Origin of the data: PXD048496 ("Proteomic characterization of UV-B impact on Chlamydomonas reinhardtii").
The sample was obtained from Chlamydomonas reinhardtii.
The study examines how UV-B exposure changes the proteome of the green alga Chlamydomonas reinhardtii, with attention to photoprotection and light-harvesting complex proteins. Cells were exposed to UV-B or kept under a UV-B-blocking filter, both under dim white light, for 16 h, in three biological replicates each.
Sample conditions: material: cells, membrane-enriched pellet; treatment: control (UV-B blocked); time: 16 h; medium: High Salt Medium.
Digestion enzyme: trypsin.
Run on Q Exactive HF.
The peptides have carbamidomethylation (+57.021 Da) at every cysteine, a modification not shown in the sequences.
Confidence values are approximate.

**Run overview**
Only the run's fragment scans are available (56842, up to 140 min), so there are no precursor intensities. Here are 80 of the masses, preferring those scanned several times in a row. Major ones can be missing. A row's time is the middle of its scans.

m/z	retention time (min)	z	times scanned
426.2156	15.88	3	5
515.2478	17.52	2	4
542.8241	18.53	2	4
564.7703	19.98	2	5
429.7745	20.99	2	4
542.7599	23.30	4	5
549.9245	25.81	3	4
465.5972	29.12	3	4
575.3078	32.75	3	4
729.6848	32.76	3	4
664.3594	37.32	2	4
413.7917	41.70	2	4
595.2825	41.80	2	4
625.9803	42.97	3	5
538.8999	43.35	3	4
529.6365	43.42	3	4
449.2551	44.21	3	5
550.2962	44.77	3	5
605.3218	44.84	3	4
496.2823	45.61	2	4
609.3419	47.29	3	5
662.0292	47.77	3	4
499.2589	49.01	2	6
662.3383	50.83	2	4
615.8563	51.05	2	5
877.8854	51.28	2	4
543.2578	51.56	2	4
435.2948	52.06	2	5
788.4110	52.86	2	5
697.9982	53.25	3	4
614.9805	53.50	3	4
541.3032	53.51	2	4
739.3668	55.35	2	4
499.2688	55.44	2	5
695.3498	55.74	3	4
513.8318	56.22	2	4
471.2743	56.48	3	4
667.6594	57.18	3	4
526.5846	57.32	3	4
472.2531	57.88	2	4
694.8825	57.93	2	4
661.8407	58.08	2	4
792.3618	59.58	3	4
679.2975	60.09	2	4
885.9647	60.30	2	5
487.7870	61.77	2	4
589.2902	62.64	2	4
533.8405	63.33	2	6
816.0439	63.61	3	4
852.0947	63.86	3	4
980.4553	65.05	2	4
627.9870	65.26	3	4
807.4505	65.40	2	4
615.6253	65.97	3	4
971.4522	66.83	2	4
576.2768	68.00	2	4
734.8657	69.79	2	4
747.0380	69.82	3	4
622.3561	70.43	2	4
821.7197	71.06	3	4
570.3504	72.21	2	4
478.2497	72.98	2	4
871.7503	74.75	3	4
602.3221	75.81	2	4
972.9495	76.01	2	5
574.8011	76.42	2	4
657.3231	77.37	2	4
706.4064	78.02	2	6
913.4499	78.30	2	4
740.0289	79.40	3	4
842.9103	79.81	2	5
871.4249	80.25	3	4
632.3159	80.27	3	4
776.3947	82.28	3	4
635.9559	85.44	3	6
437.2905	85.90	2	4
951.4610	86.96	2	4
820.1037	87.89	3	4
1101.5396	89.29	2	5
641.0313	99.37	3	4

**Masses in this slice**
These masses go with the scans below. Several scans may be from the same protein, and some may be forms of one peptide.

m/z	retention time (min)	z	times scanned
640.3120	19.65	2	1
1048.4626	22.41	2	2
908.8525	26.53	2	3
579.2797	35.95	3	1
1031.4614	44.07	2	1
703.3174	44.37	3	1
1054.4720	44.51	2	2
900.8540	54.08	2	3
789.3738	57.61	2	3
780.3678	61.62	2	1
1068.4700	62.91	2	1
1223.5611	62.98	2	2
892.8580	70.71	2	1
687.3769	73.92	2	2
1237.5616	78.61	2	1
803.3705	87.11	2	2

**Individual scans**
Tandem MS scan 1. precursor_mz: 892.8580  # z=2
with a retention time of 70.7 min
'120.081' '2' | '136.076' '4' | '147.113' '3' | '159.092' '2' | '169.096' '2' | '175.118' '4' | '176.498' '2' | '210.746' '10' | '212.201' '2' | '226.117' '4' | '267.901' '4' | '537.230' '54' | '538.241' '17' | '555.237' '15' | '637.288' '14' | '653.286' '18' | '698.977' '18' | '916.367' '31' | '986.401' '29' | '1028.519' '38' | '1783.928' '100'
Fragment annotation: y1+ 175.118, y5+ 653.286, y8+ 986.401, immonium F 120.081, immonium Y 136.076, immonium W 159.092
Best candidate: YTSWM[Oxidation]NAMMDSFER (prob. 0.60); else other (prob. 0.40)
From: Pherophorin domain-containing protein (CHLRE_06g258800v5, A0A2K3DMI5), if the peptide is right

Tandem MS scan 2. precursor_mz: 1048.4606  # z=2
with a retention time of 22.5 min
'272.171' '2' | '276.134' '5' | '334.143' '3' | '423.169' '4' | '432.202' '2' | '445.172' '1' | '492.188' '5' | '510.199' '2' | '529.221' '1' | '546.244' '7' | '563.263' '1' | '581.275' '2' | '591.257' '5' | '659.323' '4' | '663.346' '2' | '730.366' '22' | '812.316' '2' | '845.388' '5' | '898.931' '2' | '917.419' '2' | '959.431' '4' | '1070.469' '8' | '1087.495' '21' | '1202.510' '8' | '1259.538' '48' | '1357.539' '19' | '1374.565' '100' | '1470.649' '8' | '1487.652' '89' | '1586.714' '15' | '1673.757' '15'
Fragment annotation: y2+ 272.171, y3+ 432.202, y4+ 546.244, y5+ 659.323, y6+ 730.366, y7+ 845.388, y8+ 959.431, y9+ 1087.495, y10+ 1202.510, y11+ 1259.538, y12+ 1374.565, y13+ 1487.652, y14+ 1586.714, y15+ 1673.757, b2+ 276.134, b3+ 423.169, b4+ 510.199, y4-NH3+ 529.221, y9-NH3+ 1070.469, y12-NH3+ 1357.539, b4-H2O+ 492.188, b5-H2O+ 591.257, int M[Oxidation]SV 334.143
Best candidate: FQM[Oxidation]SVIN[Deamidated]GDQNDAINCPR (prob. 0.99)
From: Pherophorin domain-containing protein (CHLRE_06g258800v5, A0A2K3DMI5)

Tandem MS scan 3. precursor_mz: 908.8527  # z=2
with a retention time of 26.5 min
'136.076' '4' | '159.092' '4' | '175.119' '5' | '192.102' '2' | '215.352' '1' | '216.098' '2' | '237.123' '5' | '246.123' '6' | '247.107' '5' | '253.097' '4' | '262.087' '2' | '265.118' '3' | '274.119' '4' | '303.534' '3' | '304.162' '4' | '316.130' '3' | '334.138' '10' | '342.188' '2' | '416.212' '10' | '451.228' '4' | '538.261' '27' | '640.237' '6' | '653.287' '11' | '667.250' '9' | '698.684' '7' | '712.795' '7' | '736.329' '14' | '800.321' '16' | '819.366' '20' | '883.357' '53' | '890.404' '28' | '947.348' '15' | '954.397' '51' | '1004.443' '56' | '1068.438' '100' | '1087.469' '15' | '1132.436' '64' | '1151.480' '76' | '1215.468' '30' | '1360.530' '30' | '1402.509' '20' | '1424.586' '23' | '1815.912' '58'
Fragment annotation: y1+ 175.119, y2+ 304.162, y3+ 451.228, y4+ 538.261, y5+ 653.287, y7+ 947.348, y9+ 1132.436, y10++ 640.237, b2+ 265.118, y10-CH4SO+ 1215.468, b2-H2O+ 247.107, b3-H2O+ 334.138, b5-H2O+ 667.250, a2+ 237.123, immonium Y 136.076, immonium W 159.092
Best candidate: YTSWM[Oxidation]NAM[Dioxidation]MDSFER (prob. 0.55); else YTSWM[Oxidation]NAMM[Dioxidation]DSFER (prob. 0.35)
Localization is not certain.
From: Pherophorin domain-containing protein (CHLRE_06g258800v5, A0A2K3DMI5)

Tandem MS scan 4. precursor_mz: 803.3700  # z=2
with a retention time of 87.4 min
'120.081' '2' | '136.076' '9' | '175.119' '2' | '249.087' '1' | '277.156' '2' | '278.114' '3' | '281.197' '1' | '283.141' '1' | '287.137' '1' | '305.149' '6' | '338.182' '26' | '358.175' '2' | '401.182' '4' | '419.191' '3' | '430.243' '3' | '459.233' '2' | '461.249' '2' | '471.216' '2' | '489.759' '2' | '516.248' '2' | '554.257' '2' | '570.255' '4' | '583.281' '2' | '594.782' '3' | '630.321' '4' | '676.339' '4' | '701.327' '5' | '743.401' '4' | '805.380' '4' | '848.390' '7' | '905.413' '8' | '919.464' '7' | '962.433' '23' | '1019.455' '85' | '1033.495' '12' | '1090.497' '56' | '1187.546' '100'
Fragment annotation: y1+ 175.119, y2+ 338.182, y4+ 554.257, y6+ 848.390, y8+ 962.433, y9+ 1019.455, y10+ 1090.497, y11+ 1187.546, b2+ 305.149, b3+ 419.191, b4+ 516.248, b7+ 701.327, b9+ 905.413, b2-H2O+ 287.137, b3-H2O+ 401.182, b5-NH3+ 570.255, a2+ 277.156, int YN 278.114, int NPA 283.141, immonium F 120.081, immonium Y 136.076
Best candidate: [Formyl]-LYNPAGGGFFTDYR (prob. 0.80); else other (prob. 0.20)
From: Pherophorin domain-containing protein (CHLRE_06g258800v5, A0A2K3DMI5), if the peptide is right

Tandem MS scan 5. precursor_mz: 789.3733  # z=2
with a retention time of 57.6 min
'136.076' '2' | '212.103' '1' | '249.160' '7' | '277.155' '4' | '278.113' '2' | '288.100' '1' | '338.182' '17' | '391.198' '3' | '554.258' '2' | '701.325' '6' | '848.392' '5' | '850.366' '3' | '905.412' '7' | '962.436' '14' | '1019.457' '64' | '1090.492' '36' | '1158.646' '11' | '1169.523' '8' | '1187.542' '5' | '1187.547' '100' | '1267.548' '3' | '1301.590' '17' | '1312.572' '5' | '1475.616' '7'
Fragment annotation: y2+ 338.182, y4+ 554.258, y5+ 701.325, y6+ 848.392, y7+ 905.412, y8+ 962.436, y9+ 1019.457, y10+ 1090.492, y11+ 1187.547, y12+ 1301.590, b2+ 277.155, b3+ 391.198, a2+ 249.160, int NP 212.103, int YN 278.113, immonium Y 136.076
Best candidate: LYNPAGGGFFTDYR (prob. 0.99)
From: Pherophorin domain-containing protein (CHLRE_06g258800v5, A0A2K3DMI5)

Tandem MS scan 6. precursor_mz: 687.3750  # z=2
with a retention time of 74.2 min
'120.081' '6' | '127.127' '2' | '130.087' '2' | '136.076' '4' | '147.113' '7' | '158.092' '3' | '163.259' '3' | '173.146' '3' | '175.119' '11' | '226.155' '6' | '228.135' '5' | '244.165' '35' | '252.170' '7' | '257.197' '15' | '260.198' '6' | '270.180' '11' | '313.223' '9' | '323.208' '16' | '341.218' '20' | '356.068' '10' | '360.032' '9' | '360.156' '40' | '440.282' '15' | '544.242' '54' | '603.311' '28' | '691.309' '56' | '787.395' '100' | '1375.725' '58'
Fragment annotation: y1+ 147.113, y2+ 244.165, y5+ 603.311, y7+ 787.395, b2+ 270.180, b3+ 341.218, b4+ 440.282, y1-NH3+ 130.087, y2-H2O+ 226.155, b2-H2O+ 252.170, b3-H2O+ 323.208, a3+ 313.223, int PFD 360.156, immonium F 120.081
Best candidate: [Formyl]-LKAVFPSPFDPK (prob. 0.85); else other (prob. 0.15)
From: Pherophorin domain-containing protein (CHLRE_06g258800v5, A0A2K3DMI5)

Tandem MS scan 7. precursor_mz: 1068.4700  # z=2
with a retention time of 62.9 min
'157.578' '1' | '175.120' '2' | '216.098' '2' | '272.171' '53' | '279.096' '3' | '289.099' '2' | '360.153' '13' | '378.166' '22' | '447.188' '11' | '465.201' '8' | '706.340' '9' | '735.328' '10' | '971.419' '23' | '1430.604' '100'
Fragment annotation: y1+ 175.120, y2+ 272.171, y8+ 971.419, y13+ 1430.604, b2+ 279.096, b3+ 378.166, b4+ 465.201, b6+ 706.340, b3-H2O+ 360.153, b4-H2O+ 447.188, int SQ 216.098
Best candidate: [Formyl]-YSVSQIGTAETGFYCGDPR (prob. 0.40); else other (prob. 0.60)
From: Pherophorin domain-containing protein (CHLRE_06g258800v5, A0A2K3DMI5), if the peptide is right

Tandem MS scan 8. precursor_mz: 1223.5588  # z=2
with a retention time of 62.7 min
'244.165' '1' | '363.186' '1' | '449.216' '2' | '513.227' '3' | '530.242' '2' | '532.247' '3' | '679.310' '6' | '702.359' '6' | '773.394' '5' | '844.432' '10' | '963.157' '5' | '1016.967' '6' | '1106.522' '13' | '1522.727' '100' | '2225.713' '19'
Fragment annotation: y2+ 244.165, y4+ 532.247, y6+ 702.359, y7+ 773.394, y8+ 844.432, y10+ 1106.522, y14+ 1522.727, b5-NH3+ 513.227, int PGYVFD 679.310
Best candidate: TSLNNYCAPGYVFDAAGICQPK (prob. 0.90)
From: Pherophorin domain-containing protein (CHLRE_06g258800v5, A0A2K3DMI5)

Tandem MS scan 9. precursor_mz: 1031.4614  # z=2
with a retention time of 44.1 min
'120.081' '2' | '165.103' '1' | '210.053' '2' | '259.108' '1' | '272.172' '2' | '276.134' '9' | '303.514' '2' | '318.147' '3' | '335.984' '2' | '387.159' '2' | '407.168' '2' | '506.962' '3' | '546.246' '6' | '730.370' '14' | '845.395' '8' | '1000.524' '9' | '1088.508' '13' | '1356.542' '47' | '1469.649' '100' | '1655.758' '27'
Fragment annotation: y2+ 272.172, y4+ 546.246, y6+ 730.370, y7+ 845.395, y12+ 1356.542, y13+ 1469.649, y15+ 1655.758, b2+ 276.134, b2-NH3+ 259.108, int MSV 318.147, immonium F 120.081
Best candidate: FQMSVIN[Ammonia-loss]GDQNDAINCPR (prob. 0.15); else FQMSVINGDQN[Ammonia-loss]DAINCPR (prob. 0.15); else FQMSVINGDQ[Ammonia-loss]NDAINCPR (prob. 0.10); else other (prob. 0.60)
Localization is not certain.
From: Pherophorin domain-containing protein (CHLRE_06g258800v5, A0A2K3DMI5), if the peptide is right

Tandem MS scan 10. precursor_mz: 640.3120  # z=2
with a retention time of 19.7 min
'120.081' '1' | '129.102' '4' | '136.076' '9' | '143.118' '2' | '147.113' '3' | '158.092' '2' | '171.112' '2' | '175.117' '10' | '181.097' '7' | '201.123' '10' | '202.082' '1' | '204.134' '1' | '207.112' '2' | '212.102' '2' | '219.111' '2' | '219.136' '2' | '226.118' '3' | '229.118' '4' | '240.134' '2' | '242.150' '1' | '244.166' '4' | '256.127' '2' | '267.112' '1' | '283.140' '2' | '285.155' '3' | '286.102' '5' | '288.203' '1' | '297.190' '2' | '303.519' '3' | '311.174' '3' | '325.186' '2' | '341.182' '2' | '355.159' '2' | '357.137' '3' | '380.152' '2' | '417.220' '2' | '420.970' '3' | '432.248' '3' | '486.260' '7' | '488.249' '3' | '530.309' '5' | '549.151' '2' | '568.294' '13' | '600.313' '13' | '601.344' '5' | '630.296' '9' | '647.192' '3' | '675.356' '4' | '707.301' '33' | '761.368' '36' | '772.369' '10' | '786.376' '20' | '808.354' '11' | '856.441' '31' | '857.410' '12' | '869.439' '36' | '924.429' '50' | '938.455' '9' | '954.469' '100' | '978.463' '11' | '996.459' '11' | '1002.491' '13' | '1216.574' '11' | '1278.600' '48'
Fragment annotation: y1+ 175.117, y3+ 417.220, y4+ 530.309, y5+ 601.344, y6+ 761.368, y7+ 924.429, b2+ 171.112, b3+ 285.155, y1-NH3+ 158.092, y8-NH3+ 978.463, a2+ 143.118, immonium Y 136.076
Best candidate: GLNAYCAIQNR (prob. 0.99)
From: Pherophorin domain-containing protein (CHLRE_06g258800v5, A0A2K3DMI5)

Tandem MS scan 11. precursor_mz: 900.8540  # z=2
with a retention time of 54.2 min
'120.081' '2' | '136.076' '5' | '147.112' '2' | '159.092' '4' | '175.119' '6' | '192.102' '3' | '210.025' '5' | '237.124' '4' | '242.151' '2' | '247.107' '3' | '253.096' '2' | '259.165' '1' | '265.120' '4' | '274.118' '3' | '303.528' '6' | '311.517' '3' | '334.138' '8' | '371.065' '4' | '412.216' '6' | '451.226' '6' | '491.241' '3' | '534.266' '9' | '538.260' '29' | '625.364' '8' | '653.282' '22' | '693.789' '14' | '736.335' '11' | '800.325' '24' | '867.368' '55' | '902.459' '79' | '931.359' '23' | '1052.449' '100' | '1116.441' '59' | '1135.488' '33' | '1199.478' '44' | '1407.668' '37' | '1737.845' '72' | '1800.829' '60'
Fragment annotation: y1+ 175.119, y3+ 451.226, y4+ 538.260, y5+ 653.282, y6+ 800.325, y7+ 931.359, y9+ 1116.441, b2+ 265.120, y7-CH4SO+ 867.368, y9-CH4SO+ 1052.449, y10-CH4SO+ 1199.478, b2-H2O+ 247.107, b3-H2O+ 334.138, a2+ 237.124, immonium F 120.081, immonium Y 136.076, immonium W 159.092
Best candidate: YTSWM[Oxidation]NAMM[Oxidation]DSFER (prob. 0.95)
From: Pherophorin domain-containing protein (CHLRE_06g258800v5, A0A2K3DMI5)

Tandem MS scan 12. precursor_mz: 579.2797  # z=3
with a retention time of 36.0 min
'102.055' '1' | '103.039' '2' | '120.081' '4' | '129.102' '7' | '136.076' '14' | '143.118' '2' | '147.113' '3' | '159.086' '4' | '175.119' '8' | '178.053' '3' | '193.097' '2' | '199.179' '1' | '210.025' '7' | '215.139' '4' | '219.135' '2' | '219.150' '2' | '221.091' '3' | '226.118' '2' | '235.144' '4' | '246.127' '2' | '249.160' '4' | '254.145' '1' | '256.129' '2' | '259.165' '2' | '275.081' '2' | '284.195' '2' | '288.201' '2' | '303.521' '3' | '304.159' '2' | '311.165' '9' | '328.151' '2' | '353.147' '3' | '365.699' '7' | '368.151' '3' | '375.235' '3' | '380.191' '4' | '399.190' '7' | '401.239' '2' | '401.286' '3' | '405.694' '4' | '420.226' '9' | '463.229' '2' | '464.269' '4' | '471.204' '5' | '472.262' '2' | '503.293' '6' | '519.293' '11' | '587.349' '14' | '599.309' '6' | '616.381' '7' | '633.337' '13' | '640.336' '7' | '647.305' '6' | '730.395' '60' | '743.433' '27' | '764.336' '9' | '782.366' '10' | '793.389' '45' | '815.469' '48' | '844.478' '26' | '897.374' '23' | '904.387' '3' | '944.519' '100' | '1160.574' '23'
Fragment annotation: y1+ 147.113, y3+ 420.226, y4+ 519.293, y5+ 633.337, y6+ 730.395, y6++ 365.699, b2+ 221.091, y1-H2O+ 129.102, a2+ 193.097, immonium Y 136.076
Best candidate: YGLGCGIGNNPNVCLK (prob. 0.90)
From: Pherophorin domain-containing protein (CHLRE_06g258800v5, A0A2K3DMI5)
Likely interfering peptide: TLEAQLQSLR (2+), giving y1+ 175.119, b2+ 215.139, y2+ 288.201, y3+ 375.235, y4+ 503.293, y7+ 815.469, y8+ 944.519

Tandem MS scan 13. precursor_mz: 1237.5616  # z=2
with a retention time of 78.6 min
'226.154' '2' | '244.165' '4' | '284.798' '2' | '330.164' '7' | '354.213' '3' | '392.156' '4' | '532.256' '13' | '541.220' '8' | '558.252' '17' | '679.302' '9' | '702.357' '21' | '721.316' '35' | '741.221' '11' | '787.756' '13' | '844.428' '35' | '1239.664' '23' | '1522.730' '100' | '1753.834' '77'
Fragment annotation: y2+ 244.165, y4+ 532.256, y6+ 702.357, y8+ 844.428, y14+ 1522.730, b3+ 330.164, b5+ 558.252, b6+ 721.316, y2-H2O+ 226.154, y3-H2O+ 354.213, b5-NH3+ 541.220, int NNY 392.156, int PGYVFD 679.302
Best candidate: [Formyl]-TSLNNYCAPGYVFDAAGICQPK (prob. 0.35); else other (prob. 0.65)
From: Pherophorin domain-containing protein (CHLRE_06g258800v5, A0A2K3DMI5), if the peptide is right

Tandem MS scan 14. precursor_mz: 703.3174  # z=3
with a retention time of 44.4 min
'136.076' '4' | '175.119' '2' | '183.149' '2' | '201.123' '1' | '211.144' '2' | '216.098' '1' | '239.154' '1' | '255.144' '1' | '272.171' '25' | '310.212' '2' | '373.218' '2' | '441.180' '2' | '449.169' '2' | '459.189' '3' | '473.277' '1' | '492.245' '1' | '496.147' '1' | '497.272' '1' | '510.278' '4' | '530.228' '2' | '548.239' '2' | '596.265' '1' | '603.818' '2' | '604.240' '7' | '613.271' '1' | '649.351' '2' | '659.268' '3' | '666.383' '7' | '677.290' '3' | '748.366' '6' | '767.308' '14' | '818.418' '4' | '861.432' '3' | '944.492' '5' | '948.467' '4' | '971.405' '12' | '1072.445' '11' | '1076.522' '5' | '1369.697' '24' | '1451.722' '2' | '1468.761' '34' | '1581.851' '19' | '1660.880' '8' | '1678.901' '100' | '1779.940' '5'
Fragment annotation: y1+ 175.119, y2+ 272.171, y5+ 604.240, y6+ 767.308, y8+ 971.405, y9+ 1072.445, y2-NH3+ 255.144, b5-NH3+ 548.239, b8-H2O+ 818.418, int YCGD 496.147, immonium Y 136.076
Best candidate: YSVSQIGTAETGFYCGDPR (prob. 0.90)
From: Pherophorin domain-containing protein (CHLRE_06g258800v5, A0A2K3DMI5)
Likely interfering peptide: EVTM[Oxidation]AEYNATPLVYLQSPDRHPTR (4+), giving y3+ 373.218, y4+ 510.278, y11+ 1369.697, y12+ 1468.761, y13+ 1581.851, y14+ 1678.901, y15+ 1779.940

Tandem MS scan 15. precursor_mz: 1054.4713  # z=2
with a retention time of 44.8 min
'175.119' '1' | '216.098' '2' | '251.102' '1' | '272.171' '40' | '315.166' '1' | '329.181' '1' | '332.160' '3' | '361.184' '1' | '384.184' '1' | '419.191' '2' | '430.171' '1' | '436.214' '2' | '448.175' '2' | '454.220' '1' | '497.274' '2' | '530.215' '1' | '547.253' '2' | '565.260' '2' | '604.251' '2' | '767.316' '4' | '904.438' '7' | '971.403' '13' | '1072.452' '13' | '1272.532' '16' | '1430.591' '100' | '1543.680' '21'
Same neutral mass as scan 14, in a different charge state and at about the same time. Shared peaks include that scan's y1+, y2+, y5+, y6+, y8+ and y9+.
Fragment annotation: y1+ 175.119, y2+ 272.171, y5+ 604.251, y6+ 767.316, y8+ 971.403, y9+ 1072.452, y11+ 1272.532, y13+ 1430.591, y14+ 1543.680, b2+ 251.102, b5+ 565.260, b3-H2O+ 332.160, b4-H2O+ 419.191, b5-H2O+ 547.253, int SQ 216.098, int VSQ 315.166, int SQI 329.181
Best candidate: YSVSQIGTAETGFYCGDPR (prob. 0.99)
From: Pherophorin domain-containing protein (CHLRE_06g258800v5, A0A2K3DMI5)

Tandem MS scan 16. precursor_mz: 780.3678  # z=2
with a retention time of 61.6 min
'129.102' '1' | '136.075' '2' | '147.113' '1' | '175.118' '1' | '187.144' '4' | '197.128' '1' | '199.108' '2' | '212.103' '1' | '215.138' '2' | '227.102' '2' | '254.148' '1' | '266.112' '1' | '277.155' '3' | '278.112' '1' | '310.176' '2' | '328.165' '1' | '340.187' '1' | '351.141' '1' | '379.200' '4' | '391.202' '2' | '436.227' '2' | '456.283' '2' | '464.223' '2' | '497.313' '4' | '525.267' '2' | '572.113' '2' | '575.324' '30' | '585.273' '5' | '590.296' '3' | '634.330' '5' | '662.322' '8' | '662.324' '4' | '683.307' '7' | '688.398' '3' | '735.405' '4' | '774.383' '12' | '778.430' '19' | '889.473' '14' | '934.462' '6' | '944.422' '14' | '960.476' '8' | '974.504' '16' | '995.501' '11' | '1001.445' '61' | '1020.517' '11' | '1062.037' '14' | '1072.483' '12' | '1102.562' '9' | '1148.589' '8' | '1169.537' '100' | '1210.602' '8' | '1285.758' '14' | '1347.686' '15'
Compared with scan 5, this peptide measures about 18.01 Da lighter. Recurring here: scan 5's b2+ and b3+. Moved by the same mass: scan 5's y5+ to 683.307, y8+ to 944.422, y9+ to 1001.445, y10+ to 1072.483, y11+ to 1169.537.
Fragment annotation: y1+ 175.118, y5+ 683.307, y8+ 944.422, y9+ 1001.445, y10+ 1072.483, y11+ 1169.537, y11++ 585.273, b2+ 277.155, b3+ 391.202, int NP 212.103, int YN 278.112, immonium Y 136.075
Best candidate: LYNPAGGGFFTD[Dehydrated]YR (prob. 0.75); else LYNPAGGGFFT[Dehydrated]DYR (prob. 0.15)
Localization is not certain.
From: Pherophorin domain-containing protein (CHLRE_06g258800v5, A0A2K3DMI5)

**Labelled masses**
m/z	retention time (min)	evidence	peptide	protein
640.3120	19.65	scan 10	GLNAYCAIQNR	Pherophorin domain-containing protein (A0A2K3DMI5)
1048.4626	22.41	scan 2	FQM[Oxidation]SVIN[Deamidated]GDQNDAINCPR	Pherophorin domain-containing protein (A0A2K3DMI5)
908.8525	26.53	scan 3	YTSWM[Oxidation]NAM[Dioxidation]MDSFER (site uncertain)	Pherophorin domain-containing protein (A0A2K3DMI5)
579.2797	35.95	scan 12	YGLGCGIGNNPNVCLK	Pherophorin domain-containing protein (A0A2K3DMI5)
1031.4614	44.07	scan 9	FQMSVIN[Ammonia-loss]GDQNDAINCPR (only a guess)	Pherophorin domain-containing protein (A0A2K3DMI5), if the peptide is right
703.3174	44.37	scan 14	YSVSQIGTAETGFYCGDPR	Pherophorin domain-containing protein (A0A2K3DMI5)
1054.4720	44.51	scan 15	YSVSQIGTAETGFYCGDPR	Pherophorin domain-containing protein (A0A2K3DMI5)
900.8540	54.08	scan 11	YTSWM[Oxidation]NAMM[Oxidation]DSFER	Pherophorin domain-containing protein (A0A2K3DMI5)
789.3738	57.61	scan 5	LYNPAGGGFFTDYR	Pherophorin domain-containing protein (A0A2K3DMI5)
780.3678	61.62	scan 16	LYNPAGGGFFTD[Dehydrated]YR (site uncertain)	Pherophorin domain-containing protein (A0A2K3DMI5)
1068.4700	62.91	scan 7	[Formyl]-YSVSQIGTAETGFYCGDPR (only a guess)	Pherophorin domain-containing protein (A0A2K3DMI5), if the peptide is right
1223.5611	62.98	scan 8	TSLNNYCAPGYVFDAAGICQPK	Pherophorin domain-containing protein (A0A2K3DMI5)
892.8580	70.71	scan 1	YTSWM[Oxidation]NAMMDSFER (uncertain)	Pherophorin domain-containing protein (A0A2K3DMI5), if the peptide is right
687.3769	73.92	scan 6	[Formyl]-LKAVFPSPFDPK	Pherophorin domain-containing protein (A0A2K3DMI5)
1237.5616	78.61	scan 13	[Formyl]-TSLNNYCAPGYVFDAAGICQPK (only a guess)	Pherophorin domain-containing protein (A0A2K3DMI5), if the peptide is right
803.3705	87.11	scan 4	[Formyl]-LYNPAGGGFFTDYR (uncertain)	Pherophorin domain-containing protein (A0A2K3DMI5), if the peptide is right

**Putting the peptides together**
- Scans 2, 3, 5, 6, 8, 10, 11, 12, 14, 15 and 16: 8 peptides of Pherophorin domain-containing protein (CHLRE_06g258800v5, A0A2K3DMI5). These scans cover residues 42-52, 211-232, 264-282, 405-420, 856-887, 950-963 and 1221-1232 of its 1259 residues. Scans 1, 4, 7, 9 and 13 may belong here too.